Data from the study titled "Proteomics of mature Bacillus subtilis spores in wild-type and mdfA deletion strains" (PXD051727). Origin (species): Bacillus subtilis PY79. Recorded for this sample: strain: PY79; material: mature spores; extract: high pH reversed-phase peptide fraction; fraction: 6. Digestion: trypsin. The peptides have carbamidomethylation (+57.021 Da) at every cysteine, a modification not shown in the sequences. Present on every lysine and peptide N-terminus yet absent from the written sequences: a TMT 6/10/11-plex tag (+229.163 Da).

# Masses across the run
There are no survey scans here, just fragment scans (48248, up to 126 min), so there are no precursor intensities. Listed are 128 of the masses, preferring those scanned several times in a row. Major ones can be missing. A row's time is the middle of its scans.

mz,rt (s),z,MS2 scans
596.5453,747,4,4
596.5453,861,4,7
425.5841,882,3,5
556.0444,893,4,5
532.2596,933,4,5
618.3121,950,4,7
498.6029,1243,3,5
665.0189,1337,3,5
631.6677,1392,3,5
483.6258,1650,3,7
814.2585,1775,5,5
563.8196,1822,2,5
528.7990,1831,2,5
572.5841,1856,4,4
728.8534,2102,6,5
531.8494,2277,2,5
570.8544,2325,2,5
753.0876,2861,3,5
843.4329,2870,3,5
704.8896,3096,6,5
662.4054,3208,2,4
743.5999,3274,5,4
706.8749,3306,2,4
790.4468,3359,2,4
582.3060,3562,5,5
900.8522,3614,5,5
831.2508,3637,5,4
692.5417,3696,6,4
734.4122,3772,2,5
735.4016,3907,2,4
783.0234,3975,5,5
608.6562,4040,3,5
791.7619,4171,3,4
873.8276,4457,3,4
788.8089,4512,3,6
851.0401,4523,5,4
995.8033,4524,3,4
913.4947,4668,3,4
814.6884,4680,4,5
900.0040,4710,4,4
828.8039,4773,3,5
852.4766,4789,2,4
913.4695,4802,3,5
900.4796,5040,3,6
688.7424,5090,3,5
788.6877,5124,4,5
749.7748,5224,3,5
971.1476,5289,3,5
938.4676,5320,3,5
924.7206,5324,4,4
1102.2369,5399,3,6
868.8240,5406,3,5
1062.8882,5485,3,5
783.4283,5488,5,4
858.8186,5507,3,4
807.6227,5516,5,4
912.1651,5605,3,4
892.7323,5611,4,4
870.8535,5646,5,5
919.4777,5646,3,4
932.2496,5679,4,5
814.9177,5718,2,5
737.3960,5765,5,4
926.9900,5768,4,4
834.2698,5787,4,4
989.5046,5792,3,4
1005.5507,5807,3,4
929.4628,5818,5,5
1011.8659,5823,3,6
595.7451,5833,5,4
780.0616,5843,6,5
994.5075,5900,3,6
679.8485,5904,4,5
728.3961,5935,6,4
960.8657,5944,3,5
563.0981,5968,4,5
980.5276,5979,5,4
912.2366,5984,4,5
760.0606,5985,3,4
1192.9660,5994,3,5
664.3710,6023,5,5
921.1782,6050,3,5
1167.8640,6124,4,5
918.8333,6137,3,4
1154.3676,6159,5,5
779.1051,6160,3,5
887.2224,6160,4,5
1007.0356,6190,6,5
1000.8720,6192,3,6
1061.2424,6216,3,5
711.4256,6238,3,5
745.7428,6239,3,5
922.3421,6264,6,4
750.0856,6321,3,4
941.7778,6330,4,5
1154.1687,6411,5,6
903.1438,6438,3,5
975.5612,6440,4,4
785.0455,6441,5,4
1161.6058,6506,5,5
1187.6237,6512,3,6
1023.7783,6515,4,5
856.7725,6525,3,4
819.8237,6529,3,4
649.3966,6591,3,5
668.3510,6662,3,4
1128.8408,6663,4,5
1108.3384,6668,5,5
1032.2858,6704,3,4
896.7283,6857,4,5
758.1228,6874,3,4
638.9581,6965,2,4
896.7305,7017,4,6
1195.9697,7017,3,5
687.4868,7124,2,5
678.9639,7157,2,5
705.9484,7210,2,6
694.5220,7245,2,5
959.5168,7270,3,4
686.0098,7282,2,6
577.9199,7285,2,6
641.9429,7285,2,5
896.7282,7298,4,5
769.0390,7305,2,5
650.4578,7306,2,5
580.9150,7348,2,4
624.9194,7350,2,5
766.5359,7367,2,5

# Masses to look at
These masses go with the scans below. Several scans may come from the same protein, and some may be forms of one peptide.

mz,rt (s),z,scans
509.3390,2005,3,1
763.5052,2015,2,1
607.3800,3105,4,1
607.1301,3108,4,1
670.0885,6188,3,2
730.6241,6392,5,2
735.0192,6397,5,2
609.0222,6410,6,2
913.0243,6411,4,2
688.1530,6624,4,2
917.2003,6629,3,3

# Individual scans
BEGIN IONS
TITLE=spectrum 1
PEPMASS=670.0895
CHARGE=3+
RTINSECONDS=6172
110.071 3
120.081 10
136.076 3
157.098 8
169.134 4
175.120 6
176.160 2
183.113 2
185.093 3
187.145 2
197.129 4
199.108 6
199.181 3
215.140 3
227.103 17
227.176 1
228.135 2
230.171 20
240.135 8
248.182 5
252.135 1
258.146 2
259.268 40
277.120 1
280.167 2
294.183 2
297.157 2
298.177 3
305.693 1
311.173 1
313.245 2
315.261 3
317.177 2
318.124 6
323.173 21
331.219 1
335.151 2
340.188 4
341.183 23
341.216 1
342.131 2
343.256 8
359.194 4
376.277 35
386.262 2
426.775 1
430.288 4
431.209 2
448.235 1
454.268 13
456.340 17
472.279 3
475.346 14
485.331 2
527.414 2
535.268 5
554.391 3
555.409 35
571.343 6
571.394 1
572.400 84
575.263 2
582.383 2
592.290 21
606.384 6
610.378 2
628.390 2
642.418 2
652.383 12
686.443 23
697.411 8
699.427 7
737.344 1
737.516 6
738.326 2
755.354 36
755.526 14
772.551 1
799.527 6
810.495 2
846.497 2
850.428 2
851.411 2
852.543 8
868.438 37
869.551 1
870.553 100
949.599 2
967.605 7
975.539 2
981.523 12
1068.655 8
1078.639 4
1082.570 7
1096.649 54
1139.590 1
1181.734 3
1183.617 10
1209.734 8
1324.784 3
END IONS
What it could be: {"LLVLSDPELLNPVK": 0.99}
Assigned peaks:
169.134 int PV-CO
197.129 int PV
199.108 int PE-CO
199.181 int LL-CO
227.103 int PE
227.176 int LL
228.135 int LN
230.171 intact tag
311.173 int NPV
315.261 a1
340.188 int PEL
342.131 int DPE
343.256 b1
376.277 y1
456.340 b2
475.346 y2
527.414 a3
554.391 y3-H2O
555.409 b3
572.400 y3
686.443 y4
737.516 b5-H2O
755.526 b5
799.527 y5
852.543 b6-H2O
870.553 b6
949.599 b7-H2O
967.605 b7
1068.655 a8
1078.639 b8-H2O
1096.649 b8
1181.734 a9
1209.734 b9

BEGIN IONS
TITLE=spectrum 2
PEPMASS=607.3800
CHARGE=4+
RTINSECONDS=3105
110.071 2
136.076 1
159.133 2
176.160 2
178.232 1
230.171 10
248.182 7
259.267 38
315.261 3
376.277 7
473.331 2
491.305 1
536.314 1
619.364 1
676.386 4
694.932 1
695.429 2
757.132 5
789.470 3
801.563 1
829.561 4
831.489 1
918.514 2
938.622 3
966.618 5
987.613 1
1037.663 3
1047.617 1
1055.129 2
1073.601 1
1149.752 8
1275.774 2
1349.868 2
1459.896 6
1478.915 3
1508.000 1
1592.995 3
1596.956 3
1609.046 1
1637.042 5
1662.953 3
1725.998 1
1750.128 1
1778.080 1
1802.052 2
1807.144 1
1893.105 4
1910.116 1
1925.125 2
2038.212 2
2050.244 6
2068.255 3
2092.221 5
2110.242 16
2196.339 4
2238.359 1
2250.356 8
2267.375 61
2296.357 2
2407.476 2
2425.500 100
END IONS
What it could be: {"IKEHALKELGQDK isolated at M+1": 0.99}
Assigned peaks:
110.071 imm H
230.171 intact tag
315.261 a1
376.277 y1
491.305 y2
619.364 y3
676.386 y4
694.932 y8++
695.429 y8++ iso1
789.470 y5
801.563 a3
829.561 b3
918.514 y6
938.622 a4
966.618 b4
1037.663 b5
1275.774 y7
1459.896 y9
1508.000 b7
1596.956 y10
1609.046 a8
1637.042 b8
1725.998 y11
1750.128 b9
1807.144 b10
2050.244 b12
2425.500 precursor

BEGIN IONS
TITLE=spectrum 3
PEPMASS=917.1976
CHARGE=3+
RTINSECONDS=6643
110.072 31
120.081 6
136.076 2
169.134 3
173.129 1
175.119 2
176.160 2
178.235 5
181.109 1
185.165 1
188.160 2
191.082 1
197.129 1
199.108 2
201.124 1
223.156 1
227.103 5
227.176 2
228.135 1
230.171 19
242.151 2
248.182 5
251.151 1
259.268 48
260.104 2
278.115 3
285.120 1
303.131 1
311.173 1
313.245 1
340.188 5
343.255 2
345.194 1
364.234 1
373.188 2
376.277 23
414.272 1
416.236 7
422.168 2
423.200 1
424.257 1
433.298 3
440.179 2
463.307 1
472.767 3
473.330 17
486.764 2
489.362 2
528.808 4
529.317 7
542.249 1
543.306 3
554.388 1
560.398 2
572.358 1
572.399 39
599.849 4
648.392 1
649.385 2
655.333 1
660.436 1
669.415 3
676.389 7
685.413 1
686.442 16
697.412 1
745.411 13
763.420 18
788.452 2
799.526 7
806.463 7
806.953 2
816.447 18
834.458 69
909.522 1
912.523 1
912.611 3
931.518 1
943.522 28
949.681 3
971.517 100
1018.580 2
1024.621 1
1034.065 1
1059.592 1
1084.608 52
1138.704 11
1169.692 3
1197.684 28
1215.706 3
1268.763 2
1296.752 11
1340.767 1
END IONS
Compared with scan 1, the neutral mass is about 741.32 Da heavier. Shared peaks include scan 1's y1, y3, y4 and y5. Moved by the same mass: that scan's b2 to 1197.684 (b9 here), b3 to 1296.752 (b10 here).
What it could be: {"ADIFSAHLLVLSDPELLNPVK": 0.99}
Assigned peaks:
110.072 imm H
120.081 imm F
169.134 int PV-CO
173.129 int LS-CO
197.129 int PV
199.108 int PE-CO
201.124 int LS
223.156 int HL-CO
227.103 int PE
227.176 int LL
228.135 int LN
230.171 intact tag
251.151 int HL
311.173 int NPV
340.188 int PEL
364.234 int HLL
376.277 y1
416.236 b2
424.257 int LNPV
463.307 int HLLV
529.317 b3
554.388 y3-H2O
572.399 y3
648.392 a4
669.415 y4-NH3
676.389 b4
686.442 y4
745.411 b5-H2O
763.420 b5
799.526 y5
806.463 a6
816.447 b6-H2O
834.458 b6
912.611 y6
943.522 a7
971.517 b7
1024.621 y7-NH3
1084.608 b8
1138.704 y8
1169.692 a9
1197.684 b9
1268.763 a10
1296.752 b10
1340.767 y10

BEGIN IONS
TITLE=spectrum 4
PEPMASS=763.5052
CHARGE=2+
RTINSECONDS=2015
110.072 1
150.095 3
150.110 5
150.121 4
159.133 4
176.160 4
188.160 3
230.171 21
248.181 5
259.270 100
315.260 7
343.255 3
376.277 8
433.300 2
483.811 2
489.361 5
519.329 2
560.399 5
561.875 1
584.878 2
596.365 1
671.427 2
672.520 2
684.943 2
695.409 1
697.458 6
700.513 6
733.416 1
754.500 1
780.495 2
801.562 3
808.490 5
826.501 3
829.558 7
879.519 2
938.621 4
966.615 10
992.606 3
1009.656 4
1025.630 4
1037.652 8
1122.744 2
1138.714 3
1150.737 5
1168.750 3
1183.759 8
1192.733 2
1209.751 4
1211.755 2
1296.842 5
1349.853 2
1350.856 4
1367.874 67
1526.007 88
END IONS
What it could be: {"IKEHALK": 0.99}
Assigned peaks:
110.072 imm H
230.171 intact tag
315.260 a1
343.255 b1
376.277 y1
483.811 b4++
489.361 y2
519.329 b5++
560.399 y3
672.520 a2
695.409 int KEHA
697.458 y4
700.513 b2
754.500 precursor-H2O++
801.562 a3
808.490 y5-H2O
826.501 y5
829.558 b3
938.621 a4
966.615 b4
1009.656 a5
1037.652 b5
1122.744 a6
1150.737 b6
1183.759 y6
1526.007 precursor

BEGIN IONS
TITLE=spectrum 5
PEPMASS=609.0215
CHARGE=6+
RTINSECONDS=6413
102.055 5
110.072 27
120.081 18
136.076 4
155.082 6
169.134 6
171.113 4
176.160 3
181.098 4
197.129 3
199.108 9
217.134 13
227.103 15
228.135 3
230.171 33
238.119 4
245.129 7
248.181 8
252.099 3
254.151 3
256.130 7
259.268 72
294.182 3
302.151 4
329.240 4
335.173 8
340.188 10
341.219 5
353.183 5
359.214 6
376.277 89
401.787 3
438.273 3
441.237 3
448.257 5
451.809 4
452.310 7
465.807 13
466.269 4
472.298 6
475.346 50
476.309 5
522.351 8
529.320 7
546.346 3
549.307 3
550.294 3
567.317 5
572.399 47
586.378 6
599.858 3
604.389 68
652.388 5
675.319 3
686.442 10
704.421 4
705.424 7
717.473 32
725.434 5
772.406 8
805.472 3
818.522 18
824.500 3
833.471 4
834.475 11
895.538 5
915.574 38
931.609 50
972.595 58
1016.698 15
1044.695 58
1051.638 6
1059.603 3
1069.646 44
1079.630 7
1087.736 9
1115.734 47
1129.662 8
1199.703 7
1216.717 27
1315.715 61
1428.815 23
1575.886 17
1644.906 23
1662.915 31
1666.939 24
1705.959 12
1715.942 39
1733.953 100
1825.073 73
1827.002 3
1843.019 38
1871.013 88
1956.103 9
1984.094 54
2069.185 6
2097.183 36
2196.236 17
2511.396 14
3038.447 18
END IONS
Relative to scan 3, the neutral mass is about 899.51 Da heavier. Shared peaks include scan 3's y1, y3 and y4. Moved by the same mass: that scan's b3 to 1428.815 (b9 here), b4 to 1575.886 (b10 here), b5 to 1662.915 (b11 here), b6 to 1733.953 (b12 here), b7 to 1871.013 (b13 here).
What it could be: {"ELGQDKADIFSAHLLVLSDPELLNPVK": 0.99}
Assigned peaks:
102.055 imm E
110.072 imm H
120.081 imm F
169.134 int PV-CO
171.113 int LG
197.129 int PV
199.108 int PE-CO
227.103 int PE
228.135 int LN
230.171 intact tag
340.188 int PEL
341.219 int LLN
359.214 b1
376.277 y1
438.273 int LLNP
472.298 b2
475.346 y2
529.320 b3
567.317 int PELLN
572.399 y3
686.442 y4
772.406 b5
824.500 y13-H2O++
1129.662 b6
1428.815 b9
1575.886 b10
1644.906 b11-H2O
1662.915 b11
1705.959 a12
1715.942 b12-H2O
1733.953 b12
1843.019 a13
1871.013 b13
1956.103 a14
1984.094 b14
2069.185 a15
2097.183 b15
2196.236 b16
2511.396 b19

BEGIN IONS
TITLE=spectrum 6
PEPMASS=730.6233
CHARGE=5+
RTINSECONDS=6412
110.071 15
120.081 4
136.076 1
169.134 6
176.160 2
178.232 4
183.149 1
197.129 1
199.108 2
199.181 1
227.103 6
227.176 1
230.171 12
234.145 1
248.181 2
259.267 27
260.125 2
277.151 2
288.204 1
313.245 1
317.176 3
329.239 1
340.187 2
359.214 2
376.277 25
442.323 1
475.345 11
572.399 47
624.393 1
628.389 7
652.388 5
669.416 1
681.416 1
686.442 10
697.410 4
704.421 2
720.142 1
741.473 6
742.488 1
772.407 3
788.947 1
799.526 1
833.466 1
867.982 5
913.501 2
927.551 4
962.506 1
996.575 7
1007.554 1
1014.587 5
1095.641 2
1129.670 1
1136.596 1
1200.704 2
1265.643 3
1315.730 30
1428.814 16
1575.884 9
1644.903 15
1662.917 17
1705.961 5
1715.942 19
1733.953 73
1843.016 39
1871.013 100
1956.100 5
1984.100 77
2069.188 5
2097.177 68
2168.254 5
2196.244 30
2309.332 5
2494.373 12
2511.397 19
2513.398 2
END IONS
The same neutral mass as scan 5, at another charge and at about the same time. Recurring here: scan 5's b14, b15, b16, b19, y1, y2, y3 and y4.
What it could be: {"ELGQDKADIFSAHLLVLSDPELLNPVK": 0.99}
Assigned peaks:
110.071 imm H
120.081 imm F
169.134 int PV-CO
197.129 int PV
199.108 int PE-CO
199.181 int LL-CO
227.103 int PE
227.176 int LL
230.171 intact tag
340.187 int PEL
359.214 b1
376.277 y1
475.345 y2
572.399 y3
669.416 y4-NH3
686.442 y4
772.407 b5
799.526 y5
1129.670 b6
1200.704 b7
1315.730 b8
1428.814 b9
1575.884 b10
1644.903 b11-H2O
1662.917 b11
1705.961 a12
1715.942 b12-H2O
1733.953 b12
1843.016 a13
1871.013 b13
1956.100 a14
1984.100 b14
2069.188 a15
2097.177 b15
2168.254 a16
2196.244 b16
2309.332 b17
2494.373 b19-NH3
2511.397 b19

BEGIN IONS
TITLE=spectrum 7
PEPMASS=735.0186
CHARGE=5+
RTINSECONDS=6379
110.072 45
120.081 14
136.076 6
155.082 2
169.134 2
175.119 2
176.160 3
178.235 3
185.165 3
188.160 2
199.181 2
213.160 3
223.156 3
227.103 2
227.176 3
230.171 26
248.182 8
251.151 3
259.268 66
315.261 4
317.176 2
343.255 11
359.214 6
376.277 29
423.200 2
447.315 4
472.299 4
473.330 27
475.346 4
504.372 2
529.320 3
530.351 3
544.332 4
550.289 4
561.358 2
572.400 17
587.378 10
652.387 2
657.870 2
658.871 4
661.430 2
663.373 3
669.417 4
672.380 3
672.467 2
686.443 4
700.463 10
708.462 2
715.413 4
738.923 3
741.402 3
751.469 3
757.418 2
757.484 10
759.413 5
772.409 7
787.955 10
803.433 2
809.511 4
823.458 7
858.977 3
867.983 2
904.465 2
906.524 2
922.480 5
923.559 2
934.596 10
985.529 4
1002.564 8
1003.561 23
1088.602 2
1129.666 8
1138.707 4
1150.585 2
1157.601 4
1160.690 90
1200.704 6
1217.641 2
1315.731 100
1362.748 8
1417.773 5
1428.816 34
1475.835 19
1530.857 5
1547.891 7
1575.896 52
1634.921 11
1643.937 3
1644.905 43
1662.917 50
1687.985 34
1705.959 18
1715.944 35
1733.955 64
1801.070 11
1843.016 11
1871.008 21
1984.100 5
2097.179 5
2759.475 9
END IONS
Relative to scan 5, the neutral mass is about 21.97 Da heavier. Recurring here: scan 5's b12, b13, b14, b15, y1, y2, y3 and y4.
What it could be: {"ELGQDKADIFSAHLLVLSDPELLNPVK plus a sodium ion in place of a proton (+21.982 Da), site not determined": 0.90}
Assigned peaks:
110.072 imm H
120.081 imm F
185.165 int LV-CO
199.181 int LL-CO
213.160 int LV
223.156 int HL-CO
227.103 int PE
227.176 int LL
230.171 intact tag
251.151 int HL
359.214 b1
376.277 y1
472.299 b2
475.346 y2
529.320 b3
544.332 int DKA
572.400 y3
669.417 y4-NH3
686.443 y4
772.409 b5
787.955 y12++
1129.666 b6
1138.707 y8
1200.704 b7
1315.731 b8
1362.748 y10
1428.816 b9
1475.835 y11
1547.891 a10
1575.896 b10
1634.921 a11
1644.905 b11-H2O
1662.917 b11
1687.985 y13
1705.959 a12
1715.944 b12-H2O
1733.955 b12
1801.070 y14
1843.016 a13
1871.008 b13
1984.100 b14
2097.179 b15
2759.475 b21

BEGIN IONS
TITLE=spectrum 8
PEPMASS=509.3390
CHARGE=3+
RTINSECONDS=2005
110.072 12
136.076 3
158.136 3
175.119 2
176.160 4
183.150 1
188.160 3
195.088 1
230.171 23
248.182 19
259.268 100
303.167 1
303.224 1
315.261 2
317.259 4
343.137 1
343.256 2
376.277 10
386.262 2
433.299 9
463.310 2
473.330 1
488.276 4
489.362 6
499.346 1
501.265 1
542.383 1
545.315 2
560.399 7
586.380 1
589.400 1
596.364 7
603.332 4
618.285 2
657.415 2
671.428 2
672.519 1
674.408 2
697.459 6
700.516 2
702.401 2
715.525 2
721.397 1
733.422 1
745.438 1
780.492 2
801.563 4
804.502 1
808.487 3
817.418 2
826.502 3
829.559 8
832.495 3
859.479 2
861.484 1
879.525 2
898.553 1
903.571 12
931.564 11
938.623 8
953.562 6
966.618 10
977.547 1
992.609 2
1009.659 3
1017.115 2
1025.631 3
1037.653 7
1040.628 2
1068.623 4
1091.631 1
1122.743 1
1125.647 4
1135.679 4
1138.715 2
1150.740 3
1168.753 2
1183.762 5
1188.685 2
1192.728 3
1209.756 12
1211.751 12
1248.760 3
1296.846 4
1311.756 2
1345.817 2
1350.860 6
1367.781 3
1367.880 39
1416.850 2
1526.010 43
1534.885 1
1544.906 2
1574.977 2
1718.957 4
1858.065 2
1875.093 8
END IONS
The same neutral mass as scan 4, at another charge and at about the same time. Shared peaks include that scan's b5, b6, y1, y2, y3, y4, y5 and y6.
What it could be: {"IKEHALK": 0.99}
Assigned peaks:
110.072 imm H
230.171 intact tag
315.261 a1
343.256 b1
376.277 y1
489.362 y2
560.399 y3
672.519 a2
697.459 y4
700.516 b2
801.563 a3
808.487 y5-H2O
826.502 y5
829.559 b3
938.623 a4
966.618 b4
1009.659 a5
1037.653 b5
1122.743 a6
1150.740 b6
1183.762 y6
1526.010 precursor

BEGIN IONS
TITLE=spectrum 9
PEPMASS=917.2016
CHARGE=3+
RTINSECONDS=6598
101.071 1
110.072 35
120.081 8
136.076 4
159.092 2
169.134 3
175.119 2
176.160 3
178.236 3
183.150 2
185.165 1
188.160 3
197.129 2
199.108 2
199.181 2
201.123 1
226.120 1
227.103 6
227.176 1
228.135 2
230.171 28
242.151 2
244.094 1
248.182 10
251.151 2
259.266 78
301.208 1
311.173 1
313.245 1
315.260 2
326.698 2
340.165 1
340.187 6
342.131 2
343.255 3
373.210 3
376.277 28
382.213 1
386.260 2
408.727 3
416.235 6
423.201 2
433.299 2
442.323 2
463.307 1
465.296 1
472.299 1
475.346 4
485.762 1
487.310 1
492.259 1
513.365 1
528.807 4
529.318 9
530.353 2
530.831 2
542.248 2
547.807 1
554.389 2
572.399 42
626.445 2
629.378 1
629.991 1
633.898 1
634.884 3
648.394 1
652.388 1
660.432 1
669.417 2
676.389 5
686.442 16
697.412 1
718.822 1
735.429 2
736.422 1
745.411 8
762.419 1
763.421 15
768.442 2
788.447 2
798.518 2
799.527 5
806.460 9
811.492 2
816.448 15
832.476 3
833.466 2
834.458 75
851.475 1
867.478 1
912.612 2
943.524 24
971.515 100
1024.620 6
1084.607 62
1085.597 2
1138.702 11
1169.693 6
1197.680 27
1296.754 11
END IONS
Same precursor as scan 3. The peaks in common include that scan's b9, b10, y1, y3, y4, y5, y6 and y8.
What it could be: {"ADIFSAHLLVLSDPELLNPVK": 0.99}
Assigned peaks:
110.072 imm H
120.081 imm F
169.134 int PV-CO
197.129 int PV
199.108 int PE-CO
199.181 int LL-CO
201.123 int LS
227.103 int PE
227.176 int LL
228.135 int LN
230.171 intact tag
251.151 int HL
301.208 b1
311.173 int NPV
340.187 int PEL
342.131 int DPE
376.277 y1
416.235 b2
463.307 int HLLV
475.346 y2
529.318 b3
554.389 y3-H2O
572.399 y3
648.394 a4
669.417 y4-NH3
676.389 b4
686.442 y4
735.429 a5
745.411 b5-H2O
763.421 b5
768.442 y12-NH3++
799.527 y5
806.460 b13++
816.448 b6-H2O
834.458 b6
912.612 y6
943.524 a7
971.515 b7
1024.620 y7-NH3
1084.607 b8
1138.702 y8
1169.693 a9
1197.680 b9
1296.754 b10

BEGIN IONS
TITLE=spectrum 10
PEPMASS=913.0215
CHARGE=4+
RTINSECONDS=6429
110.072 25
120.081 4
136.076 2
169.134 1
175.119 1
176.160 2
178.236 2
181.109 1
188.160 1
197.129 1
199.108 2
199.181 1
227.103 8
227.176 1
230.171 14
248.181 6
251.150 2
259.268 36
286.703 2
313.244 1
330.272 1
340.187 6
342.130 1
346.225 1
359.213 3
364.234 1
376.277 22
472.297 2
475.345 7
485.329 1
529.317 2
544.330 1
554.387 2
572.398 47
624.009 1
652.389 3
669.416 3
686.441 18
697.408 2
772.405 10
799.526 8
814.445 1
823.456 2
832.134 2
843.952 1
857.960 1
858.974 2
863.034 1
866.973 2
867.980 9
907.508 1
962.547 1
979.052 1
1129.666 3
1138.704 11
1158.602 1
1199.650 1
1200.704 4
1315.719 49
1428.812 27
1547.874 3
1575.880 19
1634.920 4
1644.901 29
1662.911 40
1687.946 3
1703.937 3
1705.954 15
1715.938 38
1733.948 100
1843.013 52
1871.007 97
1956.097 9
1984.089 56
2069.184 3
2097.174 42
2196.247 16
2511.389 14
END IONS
The same neutral mass as scan 6, at another charge and at about the same time. The peaks in common include scan 6's b15, b16, b19, y1, y2, y3, y4 and y5.
What it could be: {"ELGQDKADIFSAHLLVLSDPELLNPVK": 0.99}
Assigned peaks:
110.072 imm H
120.081 imm F
169.134 int PV-CO
197.129 int PV
199.108 int PE-CO
199.181 int LL-CO
227.103 int PE
227.176 int LL
230.171 intact tag
251.150 int HL
286.703 y3++
340.187 int PEL
342.130 int DPE
359.213 b1
364.234 int HLL
376.277 y1
472.297 b2
475.345 y2
529.317 b3
544.330 int DKA
554.387 y3-H2O
572.398 y3
669.416 y4-NH3
686.441 y4
772.405 b5
799.526 y5
1129.666 b6
1138.704 y8
1200.704 b7
1315.719 b8
1428.812 b9
1575.880 b10
1634.920 a11
1644.901 b11-H2O
1662.911 b11
1705.954 a12
1715.938 b12-H2O
1733.948 b12
1843.013 a13
1871.007 b13
1956.097 a14
1984.089 b14
2069.184 a15
2097.174 b15
2196.247 b16
2511.389 b19

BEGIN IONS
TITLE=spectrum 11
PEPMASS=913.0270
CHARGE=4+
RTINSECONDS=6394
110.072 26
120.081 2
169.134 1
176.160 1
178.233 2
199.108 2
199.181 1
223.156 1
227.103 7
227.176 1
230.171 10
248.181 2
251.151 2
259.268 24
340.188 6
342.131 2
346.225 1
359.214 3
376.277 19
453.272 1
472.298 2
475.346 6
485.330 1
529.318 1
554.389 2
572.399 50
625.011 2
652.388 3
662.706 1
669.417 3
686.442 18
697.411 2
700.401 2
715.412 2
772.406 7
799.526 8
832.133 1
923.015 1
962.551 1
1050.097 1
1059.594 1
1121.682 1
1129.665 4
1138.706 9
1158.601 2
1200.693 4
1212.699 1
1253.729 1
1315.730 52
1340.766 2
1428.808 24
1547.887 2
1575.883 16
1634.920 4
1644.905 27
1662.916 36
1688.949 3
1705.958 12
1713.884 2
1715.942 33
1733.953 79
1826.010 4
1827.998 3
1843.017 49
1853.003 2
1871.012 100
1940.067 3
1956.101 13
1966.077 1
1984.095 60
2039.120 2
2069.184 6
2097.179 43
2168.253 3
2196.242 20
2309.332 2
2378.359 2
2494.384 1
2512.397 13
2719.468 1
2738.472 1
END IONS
The same neutral mass as scan 6, at another charge and at about the same time. The peaks in common include scan 6's b15, b16, b17, y1, y2, y3, y4 and y5.
What it could be: {"ELGQDKADIFSAHLLVLSDPELLNPVK": 0.99}
Assigned peaks:
110.072 imm H
120.081 imm F
199.108 int PE-CO
199.181 int LL-CO
223.156 int HL-CO
227.103 int PE
227.176 int LL
230.171 intact tag
251.151 int HL
340.188 int PEL
342.131 int DPE
359.214 b1
376.277 y1
453.272 int PELL
472.298 b2
475.346 y2
529.318 b3
554.389 y3-H2O
572.399 y3
669.417 y4-NH3
686.442 y4
772.406 b5
799.526 y5
1121.682 y8-NH3
1129.665 b6
1138.706 y8
1200.693 b7
1253.729 y9
1315.730 b8
1340.766 y10
1428.808 b9
1547.887 a10
1575.883 b10
1634.920 a11
1644.905 b11-H2O
1662.916 b11
1705.958 a12
1715.942 b12-H2O
1733.953 b12
1843.017 a13
1853.003 b13-H2O
1871.012 b13
1956.101 a14
1966.077 b14-H2O
1984.095 b14
2069.184 a15
2097.179 b15
2168.253 a16
2196.242 b16
2309.332 b17
2378.359 b18-H2O
2494.384 b19-NH3
2719.468 b21-H2O

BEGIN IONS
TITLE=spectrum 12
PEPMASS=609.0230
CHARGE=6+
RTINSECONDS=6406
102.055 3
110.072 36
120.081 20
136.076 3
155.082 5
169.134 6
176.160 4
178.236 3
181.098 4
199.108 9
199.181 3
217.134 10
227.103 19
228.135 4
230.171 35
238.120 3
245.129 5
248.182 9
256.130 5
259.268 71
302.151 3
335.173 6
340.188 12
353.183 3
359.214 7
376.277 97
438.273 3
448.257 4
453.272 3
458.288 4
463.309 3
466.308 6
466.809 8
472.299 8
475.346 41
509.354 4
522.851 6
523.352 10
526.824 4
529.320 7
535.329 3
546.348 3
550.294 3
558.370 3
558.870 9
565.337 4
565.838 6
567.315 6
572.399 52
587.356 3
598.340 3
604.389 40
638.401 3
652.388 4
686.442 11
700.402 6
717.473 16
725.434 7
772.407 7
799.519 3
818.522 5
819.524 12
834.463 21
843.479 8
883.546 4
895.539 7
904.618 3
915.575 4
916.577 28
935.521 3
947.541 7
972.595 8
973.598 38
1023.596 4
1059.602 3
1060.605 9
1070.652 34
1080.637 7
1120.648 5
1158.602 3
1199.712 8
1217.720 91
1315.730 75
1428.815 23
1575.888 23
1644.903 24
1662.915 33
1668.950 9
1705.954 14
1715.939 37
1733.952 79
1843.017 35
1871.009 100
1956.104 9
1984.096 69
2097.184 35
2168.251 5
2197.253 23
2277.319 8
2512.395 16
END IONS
Same precursor as scan 5 and at about the same time. Recurring here: scan 5's b12, b13, b14, b15, y1, y2, y3 and y4.
What it could be: {"ELGQDKADIFSAHLLVLSDPELLNPVK": 0.90}
Assigned peaks:
102.055 imm E
110.072 imm H
120.081 imm F
199.108 int PE-CO
227.103 int PE
228.135 int LN
230.171 intact tag
340.188 int PEL
359.214 b1
376.277 y1
438.273 int LLNP
453.272 int PELL
472.299 b2
475.346 y2
529.320 b3
565.337 b6++
567.315 int PELLN
572.399 y3
686.442 y4
772.407 b5
799.519 y5
1315.730 b8
1428.815 b9
1575.888 b10
1644.903 b11-H2O
1662.915 b11
1705.954 a12
1715.939 b12-H2O
1733.952 b12
1843.017 a13
1871.009 b13
1956.104 a14
1984.096 b14
2097.184 b15

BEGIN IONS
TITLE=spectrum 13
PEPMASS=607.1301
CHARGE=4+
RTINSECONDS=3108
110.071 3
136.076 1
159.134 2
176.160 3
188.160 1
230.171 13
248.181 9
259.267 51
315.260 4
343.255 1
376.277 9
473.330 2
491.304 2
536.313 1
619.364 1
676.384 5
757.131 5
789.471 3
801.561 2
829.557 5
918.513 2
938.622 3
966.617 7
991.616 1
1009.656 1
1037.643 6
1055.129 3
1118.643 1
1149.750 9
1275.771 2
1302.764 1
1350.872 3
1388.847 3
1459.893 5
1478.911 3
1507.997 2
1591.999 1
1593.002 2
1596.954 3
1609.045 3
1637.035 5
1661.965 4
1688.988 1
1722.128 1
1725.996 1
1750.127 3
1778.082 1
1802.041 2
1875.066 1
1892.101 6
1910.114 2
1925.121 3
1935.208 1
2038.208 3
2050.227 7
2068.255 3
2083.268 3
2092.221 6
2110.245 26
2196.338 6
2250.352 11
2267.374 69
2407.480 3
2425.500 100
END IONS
Relative to scan 4, this peptide measures about 899.50 Da heavier. The peaks in common include that scan's b1, b3, b4 and y1. Moved by the same mass: scan 4's b6 to 2050.227 (b12 here), y2 to 1388.847 (y8 here), y3 to 1459.893 (y9 here), y4 to 1596.954 (y10 here), y5 to 1725.996 (y11 here).
What it could be: {"IKEHALKELGQDK": 0.99}
Assigned peaks:
110.071 imm H
230.171 intact tag
315.260 a1
343.255 b1
376.277 y1
491.304 y2
619.364 y3
676.384 y4
789.471 y5
801.561 a3
829.557 b3
918.513 y6
938.622 a4
966.617 b4
1275.771 y7
1388.847 y8
1459.893 y9
1507.997 b7
1596.954 y10
1609.045 a8
1637.035 b8
1722.128 a9
1725.996 y11
1750.127 b9
1935.208 b11
2050.227 b12
2083.268 y12
2425.500 precursor

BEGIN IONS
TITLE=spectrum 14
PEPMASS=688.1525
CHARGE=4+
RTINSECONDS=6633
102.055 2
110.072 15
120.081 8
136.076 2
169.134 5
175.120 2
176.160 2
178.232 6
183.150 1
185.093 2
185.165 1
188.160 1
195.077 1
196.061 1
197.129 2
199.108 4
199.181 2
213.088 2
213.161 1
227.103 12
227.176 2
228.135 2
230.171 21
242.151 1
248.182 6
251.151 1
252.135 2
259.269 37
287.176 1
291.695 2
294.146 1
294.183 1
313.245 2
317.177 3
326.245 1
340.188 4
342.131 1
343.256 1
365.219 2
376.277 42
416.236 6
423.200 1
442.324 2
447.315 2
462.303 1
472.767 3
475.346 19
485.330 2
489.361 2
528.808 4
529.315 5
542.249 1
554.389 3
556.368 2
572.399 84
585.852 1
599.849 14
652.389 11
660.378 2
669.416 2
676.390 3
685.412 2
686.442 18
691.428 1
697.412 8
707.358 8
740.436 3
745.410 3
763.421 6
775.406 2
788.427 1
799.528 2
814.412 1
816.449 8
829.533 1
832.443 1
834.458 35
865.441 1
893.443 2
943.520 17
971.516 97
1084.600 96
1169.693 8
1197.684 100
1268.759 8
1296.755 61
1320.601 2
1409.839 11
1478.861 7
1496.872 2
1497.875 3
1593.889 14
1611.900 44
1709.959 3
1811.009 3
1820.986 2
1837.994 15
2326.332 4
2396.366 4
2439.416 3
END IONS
Same neutral mass as scan 9, in a different charge state. Shared peaks include scan 9's b8, b9, b10, y1, y2, y3, y4 and y5.
What it could be: {"ADIFSAHLLVLSDPELLNPVK": 0.99}
Assigned peaks:
102.055 imm E
110.072 imm H
120.081 imm F
169.134 int PV-CO
185.093 int DP-CO
185.165 int LV-CO
197.129 int PV
199.108 int PE-CO
199.181 int LL-CO
213.088 int DP
213.161 int LV
227.103 int PE
227.176 int LL
228.135 int LN
230.171 intact tag
251.151 int HL
326.245 int LLV
340.188 int PEL
342.131 int DPE
376.277 y1
416.236 b2
475.346 y2
529.315 b3
554.389 y3-H2O
572.399 y3
669.416 y4-NH3
676.390 b4
686.442 y4
745.410 b5-H2O
763.421 b5
799.528 y5
816.449 b6-H2O
834.458 b6
943.520 a7
971.516 b7
1084.600 b8
1169.693 a9
1197.684 b9
1268.759 a10
1296.755 b10
1409.839 b11
1478.861 b12-H2O
1496.872 b12
1497.875 b12 iso1
1593.889 b13-H2O
1611.900 b13
1837.994 b15

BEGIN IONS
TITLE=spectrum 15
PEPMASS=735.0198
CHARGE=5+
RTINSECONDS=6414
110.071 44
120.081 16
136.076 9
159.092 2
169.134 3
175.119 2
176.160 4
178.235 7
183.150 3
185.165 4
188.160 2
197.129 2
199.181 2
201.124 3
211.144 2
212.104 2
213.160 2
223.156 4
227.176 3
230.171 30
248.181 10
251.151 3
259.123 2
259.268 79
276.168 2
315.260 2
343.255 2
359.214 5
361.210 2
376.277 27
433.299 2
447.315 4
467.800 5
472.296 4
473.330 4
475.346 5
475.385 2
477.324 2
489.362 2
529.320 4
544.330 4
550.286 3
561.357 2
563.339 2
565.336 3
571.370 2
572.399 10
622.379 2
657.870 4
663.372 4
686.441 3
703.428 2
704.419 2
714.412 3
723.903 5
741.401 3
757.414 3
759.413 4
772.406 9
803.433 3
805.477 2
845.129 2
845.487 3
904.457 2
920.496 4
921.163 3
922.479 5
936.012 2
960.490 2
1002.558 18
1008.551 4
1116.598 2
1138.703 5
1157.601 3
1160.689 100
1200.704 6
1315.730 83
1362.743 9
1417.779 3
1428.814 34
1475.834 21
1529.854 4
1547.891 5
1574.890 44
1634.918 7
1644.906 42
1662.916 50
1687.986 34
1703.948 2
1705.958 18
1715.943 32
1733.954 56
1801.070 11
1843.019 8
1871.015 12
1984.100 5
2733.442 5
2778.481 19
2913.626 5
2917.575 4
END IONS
The same precursor as scan 7. Shared peaks include that scan's y2, y3, y4, y8, y10, y11, y13 and y14.
What it could be: {"ELGQDKADIFSAHLLVLSDPELLNPVK and a sodium ion in place of a proton (+21.982 Da), position not fixed by the fragments": 0.90}
Assigned peaks:
110.071 imm H
120.081 imm F
169.134 int PV-CO
185.165 int LV-CO
197.129 int PV
199.181 int LL-CO
201.124 int LS
212.104 int NP
213.160 int LV
223.156 int HL-CO
227.176 int LL
230.171 intact tag
251.151 int HL
359.214 b1
376.277 y1
472.296 b2
475.346 y2
529.320 b3
544.330 int DKA
565.336 b6++
572.399 y3
686.441 y4
772.406 b5
845.129 b19+++
920.496 b21+++
936.012 b13++
1138.703 y8
1200.704 b7
1315.730 b8
1362.743 y10
1428.814 b9
1475.834 y11
1574.890 y12
1634.918 a11
1644.906 b11-H2O
1662.916 b11
1687.986 y13
1705.958 a12
1715.943 b12-H2O
1733.954 b12
1801.070 y14
1843.019 a13
1871.015 b13
1984.100 b14

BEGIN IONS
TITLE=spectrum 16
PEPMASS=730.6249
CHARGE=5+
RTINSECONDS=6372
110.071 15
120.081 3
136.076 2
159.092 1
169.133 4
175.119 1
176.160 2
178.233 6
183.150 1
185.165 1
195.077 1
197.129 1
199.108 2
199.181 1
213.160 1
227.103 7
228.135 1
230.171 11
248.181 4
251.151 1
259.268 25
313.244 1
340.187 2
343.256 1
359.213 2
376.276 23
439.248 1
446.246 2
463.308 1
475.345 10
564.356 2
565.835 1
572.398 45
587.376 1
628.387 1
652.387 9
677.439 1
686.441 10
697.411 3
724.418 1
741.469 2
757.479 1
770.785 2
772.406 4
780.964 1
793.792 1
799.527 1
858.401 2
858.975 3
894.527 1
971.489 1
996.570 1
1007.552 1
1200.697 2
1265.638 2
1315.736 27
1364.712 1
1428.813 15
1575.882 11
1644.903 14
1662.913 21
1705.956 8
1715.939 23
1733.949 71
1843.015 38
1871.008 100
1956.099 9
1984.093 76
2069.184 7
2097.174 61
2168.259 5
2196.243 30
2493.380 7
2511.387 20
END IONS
The same neutral mass as scan 5, at another charge. Shared peaks include scan 5's b14, b15, b16, b19, y1, y2, y3 and y4.
What it could be: {"ELGQDKADIFSAHLLVLSDPELLNPVK": 0.99}
Assigned peaks:
110.071 imm H
120.081 imm F
169.133 int PV-CO
185.165 int LV-CO
197.129 int PV
199.108 int PE-CO
213.160 int LV
227.103 int PE
228.135 int LN
230.171 intact tag
251.151 int HL
340.187 int PEL
359.213 b1
376.276 y1
475.345 y2
572.398 y3
686.441 y4
772.406 b5
799.527 y5
1200.697 b7
1315.736 b8
1428.813 b9
1575.882 b10
1644.903 b11-H2O
1662.913 b11
1705.956 a12
1715.939 b12-H2O
1733.949 b12
1843.015 a13
1871.008 b13
1956.099 a14
1984.093 b14
2069.184 a15
2097.174 b15
2168.259 a16
2196.243 b16
2493.380 b19-H2O
2511.387 b19

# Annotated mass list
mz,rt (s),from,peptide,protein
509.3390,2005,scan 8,IKEHALK,ptsI
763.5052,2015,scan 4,IKEHALK,ptsI
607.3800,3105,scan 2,IKEHALKELGQDK isolated at M+1,ptsI
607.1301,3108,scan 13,IKEHALKELGQDK,ptsI
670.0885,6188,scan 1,LLVLSDPELLNPVK,ptsI
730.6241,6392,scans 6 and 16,ELGQDKADIFSAHLLVLSDPELLNPVK,ptsI
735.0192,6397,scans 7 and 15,ELGQDKADIFSAHLLVLSDPELLNPVK + a sodium ion in place of a proton (+21.982 Da) (site open),ptsI
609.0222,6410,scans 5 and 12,ELGQDKADIFSAHLLVLSDPELLNPVK,ptsI
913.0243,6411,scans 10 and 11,ELGQDKADIFSAHLLVLSDPELLNPVK,ptsI
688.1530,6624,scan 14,ADIFSAHLLVLSDPELLNPVK,ptsI
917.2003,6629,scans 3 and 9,ADIFSAHLLVLSDPELLNPVK,ptsI

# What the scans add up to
- Scans 1, 2, 3, 4, 5, 6, 7, 8, 9, 10, 11, 12, 13, 14, 15 and 16: 5 peptides of Phosphoenolpyruvate-protein phosphotransferase (ptsI, P08838). These scans cover residues 57-90 of its 570 residues.